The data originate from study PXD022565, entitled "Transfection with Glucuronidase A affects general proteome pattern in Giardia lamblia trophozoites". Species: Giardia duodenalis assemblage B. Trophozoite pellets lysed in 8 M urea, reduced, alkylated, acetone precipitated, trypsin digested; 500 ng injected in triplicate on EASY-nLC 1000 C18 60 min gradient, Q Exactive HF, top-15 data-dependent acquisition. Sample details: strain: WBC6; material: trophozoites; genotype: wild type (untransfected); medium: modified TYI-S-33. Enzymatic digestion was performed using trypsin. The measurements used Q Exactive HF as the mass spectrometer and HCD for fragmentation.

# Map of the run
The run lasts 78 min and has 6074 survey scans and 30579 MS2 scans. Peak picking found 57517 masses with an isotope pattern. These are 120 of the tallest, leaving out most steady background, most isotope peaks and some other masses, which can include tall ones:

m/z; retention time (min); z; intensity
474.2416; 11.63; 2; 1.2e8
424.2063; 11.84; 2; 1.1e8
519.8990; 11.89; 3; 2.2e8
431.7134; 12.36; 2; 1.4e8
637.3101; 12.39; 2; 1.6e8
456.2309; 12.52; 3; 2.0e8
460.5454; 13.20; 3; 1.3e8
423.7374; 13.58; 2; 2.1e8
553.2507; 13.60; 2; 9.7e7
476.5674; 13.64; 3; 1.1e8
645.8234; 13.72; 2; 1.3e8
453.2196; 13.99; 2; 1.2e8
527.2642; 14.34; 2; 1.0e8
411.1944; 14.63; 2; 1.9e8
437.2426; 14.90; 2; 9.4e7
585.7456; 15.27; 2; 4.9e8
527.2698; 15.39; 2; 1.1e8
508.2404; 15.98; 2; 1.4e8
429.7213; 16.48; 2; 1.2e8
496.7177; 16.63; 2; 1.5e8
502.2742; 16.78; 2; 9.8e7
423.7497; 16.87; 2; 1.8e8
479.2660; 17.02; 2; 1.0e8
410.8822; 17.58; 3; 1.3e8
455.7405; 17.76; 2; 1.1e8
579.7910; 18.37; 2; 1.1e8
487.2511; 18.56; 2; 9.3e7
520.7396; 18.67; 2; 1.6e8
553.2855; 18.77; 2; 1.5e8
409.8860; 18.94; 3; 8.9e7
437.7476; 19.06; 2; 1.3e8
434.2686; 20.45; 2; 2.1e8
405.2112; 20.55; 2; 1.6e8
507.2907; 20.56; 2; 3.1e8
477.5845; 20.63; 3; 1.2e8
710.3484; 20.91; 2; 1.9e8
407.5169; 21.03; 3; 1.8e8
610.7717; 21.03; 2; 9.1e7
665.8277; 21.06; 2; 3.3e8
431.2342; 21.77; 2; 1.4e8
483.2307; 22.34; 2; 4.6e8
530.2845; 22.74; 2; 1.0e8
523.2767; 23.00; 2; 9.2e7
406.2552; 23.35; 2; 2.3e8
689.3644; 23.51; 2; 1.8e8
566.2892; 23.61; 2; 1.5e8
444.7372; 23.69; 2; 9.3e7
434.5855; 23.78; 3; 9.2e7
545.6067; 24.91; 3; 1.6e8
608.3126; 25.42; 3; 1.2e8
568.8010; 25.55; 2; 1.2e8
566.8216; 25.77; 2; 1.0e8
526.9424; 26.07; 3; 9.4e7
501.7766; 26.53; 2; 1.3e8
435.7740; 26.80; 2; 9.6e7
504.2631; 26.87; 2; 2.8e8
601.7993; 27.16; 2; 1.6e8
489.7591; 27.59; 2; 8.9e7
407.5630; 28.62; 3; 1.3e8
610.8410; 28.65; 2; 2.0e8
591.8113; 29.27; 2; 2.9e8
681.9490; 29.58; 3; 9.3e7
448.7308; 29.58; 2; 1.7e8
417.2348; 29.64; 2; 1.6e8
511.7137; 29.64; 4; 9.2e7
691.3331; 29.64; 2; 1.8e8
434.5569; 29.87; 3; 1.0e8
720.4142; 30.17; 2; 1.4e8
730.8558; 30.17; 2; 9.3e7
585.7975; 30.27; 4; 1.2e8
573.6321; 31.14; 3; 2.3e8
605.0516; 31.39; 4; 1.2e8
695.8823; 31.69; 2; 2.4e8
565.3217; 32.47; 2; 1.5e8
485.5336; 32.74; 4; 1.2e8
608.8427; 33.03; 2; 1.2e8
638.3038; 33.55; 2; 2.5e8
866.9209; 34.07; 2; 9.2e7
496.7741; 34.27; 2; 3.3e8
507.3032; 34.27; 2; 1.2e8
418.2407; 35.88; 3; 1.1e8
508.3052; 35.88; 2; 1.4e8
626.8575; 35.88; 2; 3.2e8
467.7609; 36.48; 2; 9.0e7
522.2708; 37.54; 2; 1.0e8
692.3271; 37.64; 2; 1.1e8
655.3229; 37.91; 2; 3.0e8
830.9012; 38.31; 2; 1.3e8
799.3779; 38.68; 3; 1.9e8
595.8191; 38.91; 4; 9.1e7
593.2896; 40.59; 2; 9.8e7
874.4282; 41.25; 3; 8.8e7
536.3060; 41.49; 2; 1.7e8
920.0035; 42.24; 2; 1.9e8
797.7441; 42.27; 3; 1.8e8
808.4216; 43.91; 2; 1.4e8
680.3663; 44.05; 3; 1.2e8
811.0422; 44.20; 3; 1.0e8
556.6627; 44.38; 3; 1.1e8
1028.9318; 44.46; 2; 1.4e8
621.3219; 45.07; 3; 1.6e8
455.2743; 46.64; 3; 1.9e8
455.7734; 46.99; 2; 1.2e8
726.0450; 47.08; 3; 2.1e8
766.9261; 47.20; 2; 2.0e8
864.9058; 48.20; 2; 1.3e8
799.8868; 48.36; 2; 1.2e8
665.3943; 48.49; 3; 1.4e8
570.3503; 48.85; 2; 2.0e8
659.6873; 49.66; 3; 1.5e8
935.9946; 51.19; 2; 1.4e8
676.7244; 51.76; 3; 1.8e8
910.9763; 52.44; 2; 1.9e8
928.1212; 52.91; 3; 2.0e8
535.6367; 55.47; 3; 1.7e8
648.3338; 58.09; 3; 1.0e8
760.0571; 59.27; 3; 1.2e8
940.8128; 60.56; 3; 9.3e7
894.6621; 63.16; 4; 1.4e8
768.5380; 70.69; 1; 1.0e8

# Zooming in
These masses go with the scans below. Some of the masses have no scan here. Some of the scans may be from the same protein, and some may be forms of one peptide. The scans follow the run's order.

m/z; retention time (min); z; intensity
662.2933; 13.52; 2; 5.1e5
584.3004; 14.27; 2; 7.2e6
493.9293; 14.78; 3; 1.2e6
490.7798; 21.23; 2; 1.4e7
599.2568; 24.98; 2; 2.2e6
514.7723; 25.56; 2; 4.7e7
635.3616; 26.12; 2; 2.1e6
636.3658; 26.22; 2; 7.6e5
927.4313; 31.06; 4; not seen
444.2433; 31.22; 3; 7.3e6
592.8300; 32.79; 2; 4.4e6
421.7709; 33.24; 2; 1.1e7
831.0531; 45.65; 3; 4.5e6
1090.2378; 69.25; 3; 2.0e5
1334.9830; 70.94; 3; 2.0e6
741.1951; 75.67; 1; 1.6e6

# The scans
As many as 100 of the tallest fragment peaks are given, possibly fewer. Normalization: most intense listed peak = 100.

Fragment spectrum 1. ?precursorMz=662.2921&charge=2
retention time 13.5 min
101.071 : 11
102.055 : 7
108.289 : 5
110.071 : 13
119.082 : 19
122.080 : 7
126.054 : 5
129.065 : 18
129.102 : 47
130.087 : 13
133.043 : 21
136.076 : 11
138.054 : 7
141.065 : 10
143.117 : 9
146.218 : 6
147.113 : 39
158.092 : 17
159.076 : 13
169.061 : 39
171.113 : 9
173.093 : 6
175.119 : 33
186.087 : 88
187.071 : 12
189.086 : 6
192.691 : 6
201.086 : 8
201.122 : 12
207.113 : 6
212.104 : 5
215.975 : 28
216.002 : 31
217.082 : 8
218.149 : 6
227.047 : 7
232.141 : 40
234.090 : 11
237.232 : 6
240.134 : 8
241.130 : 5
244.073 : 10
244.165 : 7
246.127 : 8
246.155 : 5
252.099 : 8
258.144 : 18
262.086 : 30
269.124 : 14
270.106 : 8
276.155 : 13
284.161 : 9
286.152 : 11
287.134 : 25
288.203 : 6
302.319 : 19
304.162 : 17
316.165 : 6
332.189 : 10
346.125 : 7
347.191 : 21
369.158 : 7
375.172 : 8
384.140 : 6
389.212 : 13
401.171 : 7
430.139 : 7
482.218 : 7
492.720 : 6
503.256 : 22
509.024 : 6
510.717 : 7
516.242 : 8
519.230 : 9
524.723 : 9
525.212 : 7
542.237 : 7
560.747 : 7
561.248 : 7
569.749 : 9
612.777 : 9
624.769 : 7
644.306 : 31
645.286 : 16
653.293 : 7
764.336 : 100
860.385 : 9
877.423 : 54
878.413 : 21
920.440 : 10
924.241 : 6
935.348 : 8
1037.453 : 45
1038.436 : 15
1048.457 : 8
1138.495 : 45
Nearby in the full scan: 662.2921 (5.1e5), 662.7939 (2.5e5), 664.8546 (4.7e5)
Assignment: GQTC(cam)LTC(cam)NGGQK
Reliability: 99%
Ion assignments:
- 147.113: y1
- 332.189: y3
- 389.212: y4
- 503.256: y5
- 764.336: y7
- 877.423: y8
- 1037.453: y9
- 519.230: y9²⁺
- 1138.495: y10
- 569.749: y10²⁺
- 186.087: b2
- 287.134: b3
- 129.102: y1-H2O
- 130.087: y1-NH3
- 258.144: y2-NH3
- 860.385: y8-NH3
- 510.717: y9-NH3²⁺
- 560.747: y10-H2O²⁺
- 561.248: y10-NH3²⁺
- 624.769: y11-H2O²⁺
- 169.061: b2-NH3
- 269.124: b3-H2O
- 270.106: b3-NH3
- 430.139: b4-NH3
- 542.237: b5-H2O
- 158.092: a2
- 653.293: precursor-H2O²⁺
- 234.090: internal-TC(cam)-CO
- 244.073: internal-TC(cam)-H2O
- 262.086: internal-TC(cam)
- 375.172: internal-TC(cam)L
- 101.071: immonium Q
- 133.043: immonium C(cam)

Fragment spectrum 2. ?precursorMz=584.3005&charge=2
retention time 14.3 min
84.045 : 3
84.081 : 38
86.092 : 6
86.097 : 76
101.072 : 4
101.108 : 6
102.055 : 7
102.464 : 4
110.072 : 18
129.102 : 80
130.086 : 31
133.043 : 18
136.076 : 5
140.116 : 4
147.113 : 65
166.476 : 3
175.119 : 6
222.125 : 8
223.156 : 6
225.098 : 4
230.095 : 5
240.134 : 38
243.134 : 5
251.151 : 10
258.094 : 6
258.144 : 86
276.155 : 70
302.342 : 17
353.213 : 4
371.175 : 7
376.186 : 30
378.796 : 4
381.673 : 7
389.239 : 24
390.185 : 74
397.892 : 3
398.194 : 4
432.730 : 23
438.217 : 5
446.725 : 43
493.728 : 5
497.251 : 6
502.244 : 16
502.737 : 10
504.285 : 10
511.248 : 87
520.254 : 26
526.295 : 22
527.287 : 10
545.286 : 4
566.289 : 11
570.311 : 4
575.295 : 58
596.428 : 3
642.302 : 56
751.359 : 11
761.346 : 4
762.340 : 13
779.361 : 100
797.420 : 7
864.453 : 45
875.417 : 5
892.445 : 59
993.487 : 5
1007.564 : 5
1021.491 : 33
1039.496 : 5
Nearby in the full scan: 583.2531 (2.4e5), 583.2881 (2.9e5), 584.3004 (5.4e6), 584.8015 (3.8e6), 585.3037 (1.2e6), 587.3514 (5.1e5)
Assignment: C(cam)PLRDHIEK
Reliability: 99%
From: Uncharacterized protein (QR46_2810, A0A132NSY2)
Ion assignments:
- 147.113: y1
- 276.155: y2
- 389.239: y3
- 526.295: y4
- 797.420: y6
- 1007.564: y8
- 504.285: y8²⁺
- 371.175: b3
- 642.302: b5
- 779.361: b6
- 390.185: b6²⁺
- 892.445: b7
- 446.725: b7²⁺
- 1021.491: b8
- 511.248: b8²⁺
- 129.102: y1-H2O
- 130.086: y1-NH3
- 258.144: y2-H2O
- 761.346: b6-H2O
- 762.340: b6-NH3
- 381.673: b6-NH3²⁺
- 875.417: b7-NH3
- 438.217: b7-NH3²⁺
- 502.244: b8-H2O²⁺
- 502.737: b8-NH3²⁺
- 133.043: a1
- 230.095: a2
- 864.453: a7
- 993.487: a8
- 575.295: precursor-H2O²⁺
- 223.156: internal-HI-CO
- 243.134: internal-IE
- 251.151: internal-HI
- 84.045: immonium E-H2O
- 84.081: immonium K-NH3
- 86.097: immonium L/I
- 101.108: immonium K
- 102.055: immonium E
- 110.072: immonium H

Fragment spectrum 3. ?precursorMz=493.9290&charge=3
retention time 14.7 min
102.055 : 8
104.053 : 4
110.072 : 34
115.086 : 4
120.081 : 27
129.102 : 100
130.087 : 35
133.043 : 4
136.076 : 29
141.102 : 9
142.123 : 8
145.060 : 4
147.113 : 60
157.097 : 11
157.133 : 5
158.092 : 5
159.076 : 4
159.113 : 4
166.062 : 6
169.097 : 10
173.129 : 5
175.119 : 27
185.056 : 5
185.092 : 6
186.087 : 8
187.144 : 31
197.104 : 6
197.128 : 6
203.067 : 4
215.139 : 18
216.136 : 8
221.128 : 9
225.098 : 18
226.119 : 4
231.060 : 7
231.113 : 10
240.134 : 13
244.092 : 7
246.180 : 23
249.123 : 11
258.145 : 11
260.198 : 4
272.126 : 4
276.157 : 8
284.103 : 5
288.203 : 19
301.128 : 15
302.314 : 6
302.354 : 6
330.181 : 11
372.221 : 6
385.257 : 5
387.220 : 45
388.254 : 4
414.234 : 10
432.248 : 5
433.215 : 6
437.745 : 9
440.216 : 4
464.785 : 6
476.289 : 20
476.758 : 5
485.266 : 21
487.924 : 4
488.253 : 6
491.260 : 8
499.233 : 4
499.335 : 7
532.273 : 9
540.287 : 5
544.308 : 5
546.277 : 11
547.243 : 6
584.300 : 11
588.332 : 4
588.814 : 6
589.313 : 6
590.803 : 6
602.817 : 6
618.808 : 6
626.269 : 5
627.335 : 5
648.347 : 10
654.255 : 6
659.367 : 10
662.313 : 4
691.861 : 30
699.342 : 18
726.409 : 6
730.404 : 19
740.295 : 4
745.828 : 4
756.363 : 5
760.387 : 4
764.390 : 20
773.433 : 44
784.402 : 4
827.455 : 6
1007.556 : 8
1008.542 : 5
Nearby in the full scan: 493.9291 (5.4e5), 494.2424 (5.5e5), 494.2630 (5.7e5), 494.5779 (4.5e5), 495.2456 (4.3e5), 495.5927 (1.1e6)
Compared with scan 2, the neutral mass is about 312.18 Da heavier. The peaks in common include that scan's y1, y2 and y8. Moved by the same mass, divided by the ion's charge: that scan's b6²⁺ to 546.277 (b9²⁺ here), b7²⁺ to 602.817 (b10²⁺ here).
Assignment: PSKC(cam)PLRDHIEK
Reliability: 99%
From: Uncharacterized protein (QR46_2810, A0A132NSY2)
Ion assignments:
- 147.113: y1
- 276.157: y2
- 1007.556: y8
- 584.300: y9²⁺
- 648.347: y10²⁺
- 691.861: y11²⁺
- 185.092: b2
- 157.097: b3²⁺
- 546.277: b9²⁺
- 602.817: b10²⁺
- 129.102: y1-H2O
- 130.087: y1-NH3
- 258.145: y2-H2O
- 487.924: precursor-H2O³⁺
- 488.253: precursor-NH3³⁺
- 102.055: immonium E
- 110.072: immonium H
- 133.043: immonium C(cam)
Likely also present: YHTDHPAAAEAAVK, charge 3, m/z 494.24; its peaks: y2 246.180, b2 301.128, y4 388.254, y6 588.332, y7 659.367, y8 730.404

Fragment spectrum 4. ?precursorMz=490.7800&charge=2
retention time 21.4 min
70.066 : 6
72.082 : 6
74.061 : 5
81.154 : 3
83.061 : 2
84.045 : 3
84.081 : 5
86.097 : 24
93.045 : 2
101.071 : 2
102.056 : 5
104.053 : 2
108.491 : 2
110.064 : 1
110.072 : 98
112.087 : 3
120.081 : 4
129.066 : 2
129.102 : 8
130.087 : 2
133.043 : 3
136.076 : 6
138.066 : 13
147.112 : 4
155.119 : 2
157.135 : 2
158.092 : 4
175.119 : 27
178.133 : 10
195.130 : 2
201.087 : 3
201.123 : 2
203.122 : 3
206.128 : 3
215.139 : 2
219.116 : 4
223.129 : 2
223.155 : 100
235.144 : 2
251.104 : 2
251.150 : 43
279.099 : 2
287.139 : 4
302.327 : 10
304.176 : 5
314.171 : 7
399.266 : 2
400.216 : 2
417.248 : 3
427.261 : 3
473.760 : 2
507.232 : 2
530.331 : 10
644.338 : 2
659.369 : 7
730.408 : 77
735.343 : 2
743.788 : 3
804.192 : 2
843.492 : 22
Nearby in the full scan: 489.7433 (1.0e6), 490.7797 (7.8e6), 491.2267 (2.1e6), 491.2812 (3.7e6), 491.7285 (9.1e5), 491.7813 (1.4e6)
Assignment: HIAEIIER
Reliability: 99%
Ion assignments:
- 175.119: y1
- 417.248: y3
- 530.331: y4
- 659.369: y5
- 730.408: y6
- 843.492: y7
- 251.150: b2
- 158.092: y1-NH3
- 400.216: y3-NH3
- 304.176: b3-H2O
- 223.155: a2
- 201.087: internal-AE
- 314.171: internal-IAE
- 84.045: immonium E-H2O
- 86.097: immonium L/I
- 102.056: immonium E
- 110.072: immonium H
- 112.087: immonium R-NH3

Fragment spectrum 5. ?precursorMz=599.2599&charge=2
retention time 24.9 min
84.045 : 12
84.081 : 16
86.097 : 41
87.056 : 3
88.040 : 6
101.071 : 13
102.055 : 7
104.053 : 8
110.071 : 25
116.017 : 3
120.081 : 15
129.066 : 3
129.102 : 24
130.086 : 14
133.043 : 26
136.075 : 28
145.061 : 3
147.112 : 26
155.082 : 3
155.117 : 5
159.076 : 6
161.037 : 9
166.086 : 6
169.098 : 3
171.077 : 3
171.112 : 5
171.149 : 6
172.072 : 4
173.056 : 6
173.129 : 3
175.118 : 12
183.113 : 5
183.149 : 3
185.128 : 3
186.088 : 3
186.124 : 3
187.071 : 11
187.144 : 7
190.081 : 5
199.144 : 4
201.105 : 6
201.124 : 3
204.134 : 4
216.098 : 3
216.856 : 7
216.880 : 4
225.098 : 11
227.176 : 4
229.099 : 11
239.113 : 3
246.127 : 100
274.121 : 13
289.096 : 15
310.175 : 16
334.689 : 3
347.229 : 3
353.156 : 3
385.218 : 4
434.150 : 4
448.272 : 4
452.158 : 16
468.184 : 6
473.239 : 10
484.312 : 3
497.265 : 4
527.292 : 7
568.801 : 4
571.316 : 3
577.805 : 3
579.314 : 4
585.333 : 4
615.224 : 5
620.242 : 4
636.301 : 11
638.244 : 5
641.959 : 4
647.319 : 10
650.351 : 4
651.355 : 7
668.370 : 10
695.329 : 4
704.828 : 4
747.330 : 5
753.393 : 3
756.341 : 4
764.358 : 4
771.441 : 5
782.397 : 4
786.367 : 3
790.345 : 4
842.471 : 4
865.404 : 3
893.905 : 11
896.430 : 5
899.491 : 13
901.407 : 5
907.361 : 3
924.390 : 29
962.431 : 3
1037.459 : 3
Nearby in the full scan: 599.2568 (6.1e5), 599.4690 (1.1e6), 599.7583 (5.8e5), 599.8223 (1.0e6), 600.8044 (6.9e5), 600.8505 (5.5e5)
Assignment: C(cam)IC(cam)QYYYK
Reliability: 99%
From: Ubiquitin-conjugating enzyme E2-17 kDa (QR46_3106, A0A132NSE9)
Ion assignments:
- 147.112: y1
- 310.175: y2
- 473.239: y3
- 636.301: y4
- 764.358: y5
- 924.390: y6
- 274.121: b2
- 434.150: b3
- 129.102: y1-H2O
- 130.086: y1-NH3
- 747.330: y5-NH3
- 907.361: y6-NH3
- 133.043: a1
- 246.127: a2
- 452.158: internal-C(cam)QY
- 615.224: internal-C(cam)QYY
- 84.045: immonium Q-NH3
- 84.081: immonium K-NH3
- 86.097: immonium L/I
- 101.071: immonium Q
- 136.075: immonium Y

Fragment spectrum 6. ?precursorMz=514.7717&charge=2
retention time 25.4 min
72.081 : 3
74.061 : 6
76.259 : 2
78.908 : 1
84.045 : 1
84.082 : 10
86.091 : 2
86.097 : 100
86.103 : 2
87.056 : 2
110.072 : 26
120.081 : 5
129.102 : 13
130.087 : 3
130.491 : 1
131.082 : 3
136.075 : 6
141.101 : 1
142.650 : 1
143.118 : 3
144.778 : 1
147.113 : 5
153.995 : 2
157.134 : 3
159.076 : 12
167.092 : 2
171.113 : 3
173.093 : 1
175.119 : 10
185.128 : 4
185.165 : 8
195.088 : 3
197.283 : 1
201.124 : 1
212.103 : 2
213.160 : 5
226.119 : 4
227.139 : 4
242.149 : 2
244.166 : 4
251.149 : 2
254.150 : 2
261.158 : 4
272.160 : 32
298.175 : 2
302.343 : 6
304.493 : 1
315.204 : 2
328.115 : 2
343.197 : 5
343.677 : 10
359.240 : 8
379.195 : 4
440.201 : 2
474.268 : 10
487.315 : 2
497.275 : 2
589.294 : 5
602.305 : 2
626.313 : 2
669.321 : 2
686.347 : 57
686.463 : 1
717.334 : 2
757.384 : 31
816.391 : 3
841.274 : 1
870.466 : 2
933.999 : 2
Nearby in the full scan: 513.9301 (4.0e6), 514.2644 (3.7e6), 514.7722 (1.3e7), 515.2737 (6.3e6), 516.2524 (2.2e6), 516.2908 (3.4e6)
Assignment: TGIAPDDLAR
Reliability: 99%
From: Uncharacterized protein (QR46_2810, A0A132NSY2)
Ion assignments:
- 175.119: y1
- 359.240: y3
- 474.268: y4
- 589.294: y5
- 686.347: y6
- 343.677: y6²⁺
- 757.384: y7
- 379.195: y7²⁺
- 870.466: y8
- 159.076: b2
- 272.160: b3
- 343.197: b4
- 669.321: y6-NH3
- 254.150: b3-H2O
- 74.061: a1
- 131.082: a2
- 244.166: a3
- 315.204: a4
- 143.118: internal-GI-CO
- 157.134: internal-IA-CO
- 171.113: internal-GI
- 185.128: internal-IA
- 242.149: internal-GIA
- 328.115: internal-PDD
- 86.097: immonium L/I

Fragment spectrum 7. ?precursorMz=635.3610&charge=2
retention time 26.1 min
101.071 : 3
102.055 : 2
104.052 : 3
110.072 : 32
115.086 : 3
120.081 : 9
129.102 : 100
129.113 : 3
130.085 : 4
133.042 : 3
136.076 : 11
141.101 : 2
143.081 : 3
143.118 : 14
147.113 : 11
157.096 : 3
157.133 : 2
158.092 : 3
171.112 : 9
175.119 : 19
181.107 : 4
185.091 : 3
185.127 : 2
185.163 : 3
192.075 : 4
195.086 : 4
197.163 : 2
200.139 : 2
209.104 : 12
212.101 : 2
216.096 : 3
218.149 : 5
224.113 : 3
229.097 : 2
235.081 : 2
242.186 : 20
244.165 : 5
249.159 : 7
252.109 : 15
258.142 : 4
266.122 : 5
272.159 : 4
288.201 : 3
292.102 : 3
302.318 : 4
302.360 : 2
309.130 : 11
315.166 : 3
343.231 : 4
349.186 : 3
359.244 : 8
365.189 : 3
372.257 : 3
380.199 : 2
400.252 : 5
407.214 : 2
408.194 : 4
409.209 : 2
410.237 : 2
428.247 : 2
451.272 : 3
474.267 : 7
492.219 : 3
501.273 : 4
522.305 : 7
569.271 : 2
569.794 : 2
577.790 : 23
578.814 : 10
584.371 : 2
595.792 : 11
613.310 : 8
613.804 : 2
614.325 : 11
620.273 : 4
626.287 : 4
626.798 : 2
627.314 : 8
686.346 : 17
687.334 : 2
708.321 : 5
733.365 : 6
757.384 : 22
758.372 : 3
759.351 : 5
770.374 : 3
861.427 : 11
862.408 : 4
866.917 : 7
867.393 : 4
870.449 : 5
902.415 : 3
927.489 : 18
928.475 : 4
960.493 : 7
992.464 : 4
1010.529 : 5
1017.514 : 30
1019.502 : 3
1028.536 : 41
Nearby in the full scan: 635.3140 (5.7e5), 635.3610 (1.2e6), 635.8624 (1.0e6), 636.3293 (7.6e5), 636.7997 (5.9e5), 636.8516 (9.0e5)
Compared with scan 6, the neutral mass is about 241.18 Da heavier. Shared peaks include that scan's y1, y3, y4, y6 and y7. Shifted by that mass: scan 6's b2 to 400.252 (b4 here), b4 to 584.371 (b6 here).
Assignment: LKTGIAPDDLAR
Reliability: 99%
From: Uncharacterized protein (QR46_2810, A0A132NSY2)
Ion assignments:
- 175.119: y1
- 359.244: y3
- 474.267: y4
- 686.346: y6
- 757.384: y7
- 927.489: y9
- 1028.536: y10
- 578.814: y11²⁺
- 242.186: b2
- 343.231: b3
- 400.252: b4
- 584.371: b6
- 158.092: y1-NH3
- 1010.529: y10-H2O
- 372.257: a4
- 272.159: internal-TGI
- 129.113: immonium R

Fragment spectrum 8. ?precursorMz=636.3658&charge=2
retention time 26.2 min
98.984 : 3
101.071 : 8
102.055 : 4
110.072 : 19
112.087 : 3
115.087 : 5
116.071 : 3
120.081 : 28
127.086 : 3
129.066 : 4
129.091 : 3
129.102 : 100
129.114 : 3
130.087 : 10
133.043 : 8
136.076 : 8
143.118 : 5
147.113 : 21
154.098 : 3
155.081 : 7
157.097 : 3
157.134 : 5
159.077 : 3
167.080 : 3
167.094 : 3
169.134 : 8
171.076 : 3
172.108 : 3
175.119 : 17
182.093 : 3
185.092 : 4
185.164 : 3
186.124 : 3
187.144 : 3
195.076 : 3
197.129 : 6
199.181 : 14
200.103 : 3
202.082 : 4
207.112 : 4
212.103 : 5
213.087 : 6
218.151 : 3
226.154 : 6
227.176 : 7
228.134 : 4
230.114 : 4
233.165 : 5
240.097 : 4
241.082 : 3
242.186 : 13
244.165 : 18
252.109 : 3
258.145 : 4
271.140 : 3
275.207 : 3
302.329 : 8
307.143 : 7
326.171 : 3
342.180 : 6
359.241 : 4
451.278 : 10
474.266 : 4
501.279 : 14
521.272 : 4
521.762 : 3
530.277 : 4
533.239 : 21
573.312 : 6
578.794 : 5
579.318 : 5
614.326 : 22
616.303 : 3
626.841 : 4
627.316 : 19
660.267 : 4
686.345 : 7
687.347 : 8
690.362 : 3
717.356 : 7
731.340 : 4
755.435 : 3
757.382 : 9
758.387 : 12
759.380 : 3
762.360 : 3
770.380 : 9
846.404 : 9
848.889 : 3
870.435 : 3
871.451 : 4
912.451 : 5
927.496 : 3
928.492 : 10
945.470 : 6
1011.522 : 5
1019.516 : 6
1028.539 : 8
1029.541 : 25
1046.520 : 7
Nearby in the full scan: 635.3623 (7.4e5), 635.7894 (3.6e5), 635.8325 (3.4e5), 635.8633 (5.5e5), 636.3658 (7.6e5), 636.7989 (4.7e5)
Assignment: LKTGIAPDDLAR via the M+2 peak
Reliability: 80%
From: Uncharacterized protein (QR46_2810, A0A132NSY2), if the peptide is right
Ion assignments:
- 175.119: y1
- 359.241: y3
- 474.266: y4
- 686.345: y6
- 757.382: y7
- 927.496: y9
- 1028.539: y10
- 242.186: b2
- 1011.522: y10-NH3
- 626.841: precursor-NH3²⁺
- 112.087: immonium R-NH3
- 129.114: immonium R
- 687.347: y6 iso1
- 758.387: y7 iso1
- 928.492: y9 iso1
- 1029.541: y10 iso1

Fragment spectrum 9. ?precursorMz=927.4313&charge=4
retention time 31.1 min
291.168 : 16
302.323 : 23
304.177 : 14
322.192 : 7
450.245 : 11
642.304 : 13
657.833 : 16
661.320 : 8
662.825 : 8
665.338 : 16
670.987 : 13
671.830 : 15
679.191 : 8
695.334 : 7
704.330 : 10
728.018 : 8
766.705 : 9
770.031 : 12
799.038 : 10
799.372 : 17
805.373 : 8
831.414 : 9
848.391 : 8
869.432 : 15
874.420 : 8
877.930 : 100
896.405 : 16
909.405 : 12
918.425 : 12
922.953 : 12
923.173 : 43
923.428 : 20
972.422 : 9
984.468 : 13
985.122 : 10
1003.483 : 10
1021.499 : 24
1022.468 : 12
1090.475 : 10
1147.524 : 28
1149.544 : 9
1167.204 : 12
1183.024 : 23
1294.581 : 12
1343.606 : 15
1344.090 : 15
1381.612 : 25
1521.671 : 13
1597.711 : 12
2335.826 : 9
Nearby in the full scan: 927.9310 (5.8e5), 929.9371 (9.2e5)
Assignment: HALQNTPSTAPSHPTTSGSHTSQSFYDNLTSYSGK
Reliability: 90%
Ion assignments:
- 291.168: y3
- 642.304: y6
- 869.432: y8
- 984.468: y9
- 1147.524: y10
- 1294.581: y11
- 1381.612: y12
- 1183.024: y22²⁺
- 1343.606: y25²⁺
- 1521.671: y29²⁺
- 322.192: b3
- 450.245: b4
- 665.338: b6
- 1021.499: b10
- 671.830: b13²⁺
- 704.330: b21³⁺
- 1022.468: b29³⁺
- 909.405: y16-NH3²⁺
- 304.177: b3-H2O
- 831.414: b8-H2O
- 1003.483: b10-H2O
- 662.825: b13-H2O²⁺
- 923.173: precursor-NH3⁴⁺
- 923.428: precursor-NH3⁴⁺ iso1

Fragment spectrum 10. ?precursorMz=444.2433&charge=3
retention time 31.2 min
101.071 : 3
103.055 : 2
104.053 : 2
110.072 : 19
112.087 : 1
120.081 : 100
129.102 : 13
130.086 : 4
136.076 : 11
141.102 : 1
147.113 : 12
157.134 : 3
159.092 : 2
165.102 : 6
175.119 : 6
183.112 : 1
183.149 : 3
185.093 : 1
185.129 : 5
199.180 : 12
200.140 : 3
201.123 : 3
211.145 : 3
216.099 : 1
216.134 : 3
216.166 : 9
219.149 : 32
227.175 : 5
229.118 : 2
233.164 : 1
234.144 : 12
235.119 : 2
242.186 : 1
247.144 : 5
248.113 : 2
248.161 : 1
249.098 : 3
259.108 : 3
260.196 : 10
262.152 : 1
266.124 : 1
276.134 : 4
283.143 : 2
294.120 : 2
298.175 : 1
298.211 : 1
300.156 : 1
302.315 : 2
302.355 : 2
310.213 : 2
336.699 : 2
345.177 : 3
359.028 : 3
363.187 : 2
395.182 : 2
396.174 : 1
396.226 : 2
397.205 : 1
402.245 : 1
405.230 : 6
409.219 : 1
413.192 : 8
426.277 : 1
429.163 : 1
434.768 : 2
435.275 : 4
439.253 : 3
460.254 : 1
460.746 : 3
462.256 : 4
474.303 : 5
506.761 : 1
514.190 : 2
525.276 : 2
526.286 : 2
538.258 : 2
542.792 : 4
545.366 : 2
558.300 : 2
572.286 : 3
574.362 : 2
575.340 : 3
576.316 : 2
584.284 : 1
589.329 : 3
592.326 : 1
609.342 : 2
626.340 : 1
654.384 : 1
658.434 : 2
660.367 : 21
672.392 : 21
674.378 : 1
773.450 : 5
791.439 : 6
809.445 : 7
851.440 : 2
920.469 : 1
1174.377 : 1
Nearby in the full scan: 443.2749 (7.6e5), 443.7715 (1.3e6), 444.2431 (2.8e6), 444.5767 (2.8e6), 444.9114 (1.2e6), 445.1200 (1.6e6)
Assignment: FVFQHPIVESK
Reliability: 99%
From: Uncharacterized protein (QR46_2810, A0A132NSY2)
Ion assignments:
- 147.113: y1
- 234.144: y2
- 363.187: y3
- 462.256: y4
- 575.340: y5
- 672.392: y6
- 336.699: y6²⁺
- 809.445: y7
- 405.230: y7²⁺
- 542.792: y9²⁺
- 592.326: y10²⁺
- 247.144: b2
- 129.102: y1-H2O
- 130.086: y1-NH3
- 216.134: y2-H2O
- 345.177: y3-H2O
- 654.384: y6-H2O
- 791.439: y7-H2O
- 396.226: y7-H2O²⁺
- 460.254: y8-H2O²⁺
- 460.746: y8-NH3²⁺
- 219.149: a2
- 183.149: internal-PI-CO
- 201.123: internal-VE-CO
- 211.145: internal-PI
- 229.118: internal-VE
- 235.119: internal-HP
- 266.124: internal-QH
- 276.134: internal-FQ
- 310.213: internal-PIV
- 413.192: internal-FQH
- 439.253: internal-PIVE
- 526.286: internal-PIVES
- 101.071: immonium Q
- 110.072: immonium H
- 120.081: immonium F

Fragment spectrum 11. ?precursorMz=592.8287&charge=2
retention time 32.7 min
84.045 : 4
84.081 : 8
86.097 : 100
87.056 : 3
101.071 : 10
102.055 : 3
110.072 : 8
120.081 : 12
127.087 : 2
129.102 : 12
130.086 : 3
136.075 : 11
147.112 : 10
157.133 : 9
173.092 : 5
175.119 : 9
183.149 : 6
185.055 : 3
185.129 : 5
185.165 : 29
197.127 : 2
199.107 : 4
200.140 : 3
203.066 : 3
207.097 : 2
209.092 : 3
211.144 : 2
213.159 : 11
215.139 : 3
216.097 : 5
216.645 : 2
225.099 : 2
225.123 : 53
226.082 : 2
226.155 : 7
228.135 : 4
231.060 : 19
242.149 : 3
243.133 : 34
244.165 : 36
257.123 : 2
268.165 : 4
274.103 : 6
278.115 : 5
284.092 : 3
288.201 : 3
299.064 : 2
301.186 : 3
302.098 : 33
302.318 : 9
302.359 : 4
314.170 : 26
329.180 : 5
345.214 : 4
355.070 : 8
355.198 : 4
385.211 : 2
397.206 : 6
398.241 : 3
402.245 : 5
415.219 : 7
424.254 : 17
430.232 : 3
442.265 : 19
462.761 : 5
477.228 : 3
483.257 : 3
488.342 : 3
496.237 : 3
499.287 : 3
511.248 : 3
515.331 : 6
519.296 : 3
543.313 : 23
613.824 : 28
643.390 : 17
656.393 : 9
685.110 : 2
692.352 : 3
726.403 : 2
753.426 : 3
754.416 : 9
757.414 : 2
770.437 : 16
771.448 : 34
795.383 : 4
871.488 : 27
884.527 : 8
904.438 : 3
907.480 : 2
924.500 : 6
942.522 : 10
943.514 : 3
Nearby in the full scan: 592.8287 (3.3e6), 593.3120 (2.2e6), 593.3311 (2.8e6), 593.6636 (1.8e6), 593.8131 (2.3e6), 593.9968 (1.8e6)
Assignment: (ac)-SLATNITPTPK
Reliability: 99%
Ion assignments:
- 147.112: y1
- 244.165: y2
- 345.214: y3
- 442.265: y4
- 543.313: y5
- 656.393: y6
- 770.437: y7
- 871.488: y8
- 942.522: y9
- 243.133: b2
- 314.170: b3
- 415.219: b4
- 129.102: y1-H2O
- 130.086: y1-NH3
- 226.155: y2-H2O
- 424.254: y4-H2O
- 462.761: y9-H2O²⁺
- 519.296: y10-H2O²⁺
- 225.123: b2-H2O
- 397.206: b4-H2O
- 511.248: b5-H2O
- 102.055: a1
- 215.139: a2
- 157.133: internal-LA-CO
- 173.092: internal-AT
- 185.129: internal-LA
- 199.107: internal-TP
- 200.140: internal-NI-CO
- 216.097: internal-TN
- 228.135: internal-NI
- 329.180: internal-TNI
- 430.232: internal-TNIT
- 84.081: immonium K-NH3
- 86.097: immonium L/I
- 87.056: immonium N
Likely also present: DDAIQQLNLR, charge 2, m/z 593.31; its peaks: y1 175.119, b2 231.060, y2 288.201, b3 302.098, y3 402.245, y4 515.331, y5 643.390, y6 771.448, y7 884.527

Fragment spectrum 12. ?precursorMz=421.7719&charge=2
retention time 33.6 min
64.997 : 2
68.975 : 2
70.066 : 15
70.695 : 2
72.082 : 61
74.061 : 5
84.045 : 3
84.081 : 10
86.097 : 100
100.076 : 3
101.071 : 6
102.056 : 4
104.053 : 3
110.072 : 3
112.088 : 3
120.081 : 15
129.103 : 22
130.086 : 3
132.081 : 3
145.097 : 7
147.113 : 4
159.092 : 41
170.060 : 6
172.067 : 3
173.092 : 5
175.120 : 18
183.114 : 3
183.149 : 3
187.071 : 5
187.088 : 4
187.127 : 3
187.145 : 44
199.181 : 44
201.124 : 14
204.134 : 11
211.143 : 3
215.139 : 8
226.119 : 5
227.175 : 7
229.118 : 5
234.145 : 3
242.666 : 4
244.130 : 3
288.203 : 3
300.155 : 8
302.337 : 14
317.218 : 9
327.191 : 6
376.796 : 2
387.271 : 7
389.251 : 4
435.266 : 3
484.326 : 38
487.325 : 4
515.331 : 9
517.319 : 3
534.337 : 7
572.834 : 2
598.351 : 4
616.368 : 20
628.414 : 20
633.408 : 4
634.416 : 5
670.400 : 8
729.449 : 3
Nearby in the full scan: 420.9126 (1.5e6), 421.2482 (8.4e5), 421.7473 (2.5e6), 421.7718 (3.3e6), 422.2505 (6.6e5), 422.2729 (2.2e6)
Assignment: LIEGILGK
Reliability: 99%
Ion assignments:
- 147.113: y1
- 204.134: y2
- 317.218: y3
- 487.325: y5
- 616.368: y6
- 729.449: y7
- 227.175: b2
- 129.103: y1-H2O
- 130.086: y1-NH3
- 598.351: y6-H2O
- 199.181: a2
- 300.155: internal-IEG
- 84.045: immonium E-H2O
- 84.081: immonium K-NH3
- 86.097: immonium L/I
- 102.056: immonium E

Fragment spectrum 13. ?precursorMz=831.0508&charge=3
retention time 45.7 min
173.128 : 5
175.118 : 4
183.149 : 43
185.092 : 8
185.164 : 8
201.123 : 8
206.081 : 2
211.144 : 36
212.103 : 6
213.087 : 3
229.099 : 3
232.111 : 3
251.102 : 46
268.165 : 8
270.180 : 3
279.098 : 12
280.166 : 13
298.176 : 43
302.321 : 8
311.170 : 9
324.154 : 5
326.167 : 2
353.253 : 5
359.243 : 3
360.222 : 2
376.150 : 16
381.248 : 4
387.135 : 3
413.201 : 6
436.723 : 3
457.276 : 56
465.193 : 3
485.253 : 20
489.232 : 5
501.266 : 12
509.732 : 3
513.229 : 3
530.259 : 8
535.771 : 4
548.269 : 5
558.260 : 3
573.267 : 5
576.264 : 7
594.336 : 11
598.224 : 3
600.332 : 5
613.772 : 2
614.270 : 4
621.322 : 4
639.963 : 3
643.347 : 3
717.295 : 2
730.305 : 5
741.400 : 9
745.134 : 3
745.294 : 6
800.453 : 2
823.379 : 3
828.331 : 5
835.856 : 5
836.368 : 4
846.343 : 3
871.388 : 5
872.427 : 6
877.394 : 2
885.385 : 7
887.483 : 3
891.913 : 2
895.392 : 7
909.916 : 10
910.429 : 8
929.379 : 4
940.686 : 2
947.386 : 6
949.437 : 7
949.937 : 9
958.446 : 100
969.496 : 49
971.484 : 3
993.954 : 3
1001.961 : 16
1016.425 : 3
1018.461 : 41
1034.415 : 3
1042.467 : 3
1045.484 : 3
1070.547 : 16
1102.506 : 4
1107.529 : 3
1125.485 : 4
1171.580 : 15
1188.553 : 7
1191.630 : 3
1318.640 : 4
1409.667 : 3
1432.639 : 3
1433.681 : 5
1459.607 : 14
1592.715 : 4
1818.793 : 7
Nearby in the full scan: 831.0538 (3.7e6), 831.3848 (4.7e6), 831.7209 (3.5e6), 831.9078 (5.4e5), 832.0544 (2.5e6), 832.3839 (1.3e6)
Assignment: DYPLSPPEC(cam)NFTTPMFHPNVK
Reliability: 99%
From: Ubiquitin-conjugating enzyme E2-17 kDa (QR46_3106, A0A132NSE9)
Ion assignments:
- 360.222: y3
- 457.276: y4
- 594.336: y5
- 741.400: y6
- 436.723: y7²⁺
- 969.496: y8
- 485.253: y8²⁺
- 1070.547: y9
- 535.771: y9²⁺
- 1171.580: y10
- 1318.640: y11
- 1592.715: y13
- 909.916: y15²⁺
- 958.446: y16²⁺
- 1001.961: y17²⁺
- 1188.553: y20²⁺
- 279.098: b2
- 376.150: b3
- 489.232: b4
- 576.264: b5
- 949.437: y16-H2O²⁺
- 949.937: y16-NH3²⁺
- 558.260: b5-H2O
- 251.102: a2
- 548.269: a5
- 173.128: internal-LS-CO
- 183.149: internal-PL-CO
- 185.092: internal-SP
- 201.123: internal-LS
- 211.144: internal-PL
- 212.103: internal-PN
- 229.099: internal-PM
- 280.166: internal-PLS-H2O
- 298.176: internal-PLS
- 311.170: internal-PNV
- 324.154: internal-PPE
- 387.135: internal-PEC(cam)
- 513.229: internal-PMFH
- 598.224: internal-PPEC(cam)N
- 621.322: internal-PLSPPE
- 745.294: internal-PPEC(cam)NF

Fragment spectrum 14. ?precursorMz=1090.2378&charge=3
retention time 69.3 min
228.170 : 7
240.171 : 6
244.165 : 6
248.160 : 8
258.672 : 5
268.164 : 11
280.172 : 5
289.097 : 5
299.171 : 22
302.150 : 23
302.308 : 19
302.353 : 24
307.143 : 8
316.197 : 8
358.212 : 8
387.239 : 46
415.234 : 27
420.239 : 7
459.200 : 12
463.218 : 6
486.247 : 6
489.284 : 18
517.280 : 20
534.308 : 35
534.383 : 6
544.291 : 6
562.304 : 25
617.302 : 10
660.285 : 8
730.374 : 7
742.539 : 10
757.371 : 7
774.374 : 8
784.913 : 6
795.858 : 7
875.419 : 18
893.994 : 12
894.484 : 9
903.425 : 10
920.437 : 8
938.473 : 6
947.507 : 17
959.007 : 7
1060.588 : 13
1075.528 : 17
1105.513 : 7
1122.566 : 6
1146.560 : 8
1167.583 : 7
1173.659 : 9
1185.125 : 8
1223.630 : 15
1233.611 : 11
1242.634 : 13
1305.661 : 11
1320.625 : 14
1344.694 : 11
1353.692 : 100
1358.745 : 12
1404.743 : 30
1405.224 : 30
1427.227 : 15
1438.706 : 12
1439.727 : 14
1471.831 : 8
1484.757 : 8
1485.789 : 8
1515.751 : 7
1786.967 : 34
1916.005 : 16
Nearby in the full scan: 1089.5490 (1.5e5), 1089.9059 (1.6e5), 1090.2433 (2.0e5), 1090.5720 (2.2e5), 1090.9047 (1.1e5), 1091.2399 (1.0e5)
Assignment: FGPLFPYTTNTIEPSMLGQIISTVRDELK via the M+1 peak
Reliability: 90%
Ion assignments:
- 947.507: y8
- 1060.588: y9
- 1173.659: y10
- 1358.745: y12
- 1471.831: y13
- 1786.967: y16
- 893.994: y16²⁺
- 1916.005: y17
- 1223.630: y22²⁺
- 1353.692: y24²⁺
- 1427.227: y25²⁺
- 302.150: b3
- 415.234: b4
- 562.304: b5
- 486.247: y4-H2O
- 1344.694: y24-H2O²⁺
- 544.291: b5-H2O
- 387.239: a4
- 268.164: internal-GPL
- 299.171: internal-LGQ
- 358.212: internal-PLF
- 463.218: internal-PYTT

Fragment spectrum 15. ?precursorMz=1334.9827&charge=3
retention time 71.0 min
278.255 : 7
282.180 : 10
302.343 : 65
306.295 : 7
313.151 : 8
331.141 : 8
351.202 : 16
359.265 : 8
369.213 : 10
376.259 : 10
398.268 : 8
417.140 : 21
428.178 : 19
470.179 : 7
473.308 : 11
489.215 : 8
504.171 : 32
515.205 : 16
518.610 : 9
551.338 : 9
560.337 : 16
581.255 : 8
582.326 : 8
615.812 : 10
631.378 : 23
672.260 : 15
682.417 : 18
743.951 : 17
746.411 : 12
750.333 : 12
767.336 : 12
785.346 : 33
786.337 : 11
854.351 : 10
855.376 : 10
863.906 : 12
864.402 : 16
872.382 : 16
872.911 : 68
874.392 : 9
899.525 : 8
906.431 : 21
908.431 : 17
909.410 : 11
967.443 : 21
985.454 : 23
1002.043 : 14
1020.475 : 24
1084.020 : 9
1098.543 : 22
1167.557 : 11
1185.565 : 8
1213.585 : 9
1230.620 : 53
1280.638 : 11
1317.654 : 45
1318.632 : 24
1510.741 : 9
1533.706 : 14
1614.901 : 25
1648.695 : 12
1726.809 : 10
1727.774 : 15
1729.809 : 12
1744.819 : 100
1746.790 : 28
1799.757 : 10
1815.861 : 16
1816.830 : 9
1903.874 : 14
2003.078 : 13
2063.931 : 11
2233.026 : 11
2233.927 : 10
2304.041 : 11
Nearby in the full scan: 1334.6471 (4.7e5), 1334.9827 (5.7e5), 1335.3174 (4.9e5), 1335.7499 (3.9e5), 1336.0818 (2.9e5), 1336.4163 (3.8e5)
Assignment: DDWSPAISLISLAQSIAGLC(cam)SAPNTDSPLNC(cam)DASNLVK via the M+2 peak
Reliability: 98%
From: Ubiquitin-conjugating enzyme E2-17 kDa (QR46_3106, A0A132NSE9)
Ion assignments:
- 359.265: y3
- 473.308: y4
- 560.337: y5
- 631.378: y6
- 746.411: y7
- 906.431: y8
- 1020.475: y9
- 1230.620: y11
- 615.812: y11²⁺
- 1317.654: y12
- 1533.706: y14
- 1744.819: y16
- 872.911: y16²⁺
- 1815.861: y17
- 908.431: y17²⁺
- 2233.026: y21
- 2304.041: y22
- 417.140: b3
- 504.171: b4
- 672.260: b6
- 785.346: b7
- 872.382: b8
- 985.454: b9
- 1098.543: b10
- 1185.565: b11
- 1213.585: y11-NH3
- 1726.809: y16-H2O
- 1727.774: y16-NH3
- 863.906: y16-H2O²⁺
- 864.402: y16-NH3²⁺
- 767.336: b7-H2O
- 967.443: b9-H2O
- 1167.557: b11-H2O
- 1280.638: b12-H2O
- 282.180: internal-PAI
- 313.151: internal-PNT
- 331.141: internal-GLC(cam)
- 369.213: internal-SPAI
- 428.178: internal-PNTD

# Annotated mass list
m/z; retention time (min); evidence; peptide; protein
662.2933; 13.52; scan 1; GQTC(cam)LTC(cam)NGGQK; -
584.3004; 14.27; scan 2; C(cam)PLRDHIEK; Uncharacterized protein (A0A132NSY2)
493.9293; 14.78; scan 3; PSKC(cam)PLRDHIEK; Uncharacterized protein (A0A132NSY2)
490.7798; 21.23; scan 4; HIAEIIER; -
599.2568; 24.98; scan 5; C(cam)IC(cam)QYYYK; Ubiquitin-conjugating enzyme E2-17 kDa (A0A132NSE9)
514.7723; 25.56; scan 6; TGIAPDDLAR; Uncharacterized protein (A0A132NSY2)
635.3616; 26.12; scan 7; LKTGIAPDDLAR; Uncharacterized protein (A0A132NSY2)
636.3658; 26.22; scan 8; LKTGIAPDDLAR via the M+2 peak (uncertain); Uncharacterized protein (A0A132NSY2), if the peptide is right
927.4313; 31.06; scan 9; HALQNTPSTAPSHPTTSGSHTSQSFYDNLTSYSGK; -
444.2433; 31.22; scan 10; FVFQHPIVESK; Uncharacterized protein (A0A132NSY2)
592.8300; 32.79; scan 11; (ac)-SLATNITPTPK; -
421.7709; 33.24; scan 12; LIEGILGK; -
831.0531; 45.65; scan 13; DYPLSPPEC(cam)NFTTPMFHPNVK; Ubiquitin-conjugating enzyme E2-17 kDa (A0A132NSE9)
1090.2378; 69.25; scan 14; FGPLFPYTTNTIEPSMLGQIISTVRDELK via the M+1 peak; -
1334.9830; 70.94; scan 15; DDWSPAISLISLAQSIAGLC(cam)SAPNTDSPLNC(cam)DASNLVK via the M+2 peak; Ubiquitin-conjugating enzyme E2-17 kDa (A0A132NSE9)
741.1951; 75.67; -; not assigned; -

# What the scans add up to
- Scans 2, 3, 6, 7 and 10: 5 peptides of Uncharacterized protein (QR46_2810, A0A132NSY2). These scans cover residues 2-25 and 93-103 of its 192 residues. Scan 8 may belong here too.
- Scans 5, 13 and 15: 3 peptides of Ubiquitin-conjugating enzyme E2-17 kDa (QR46_3106, A0A132NSE9). These scans cover residues 64-84, 98-135 and 144-151 of its 158 residues.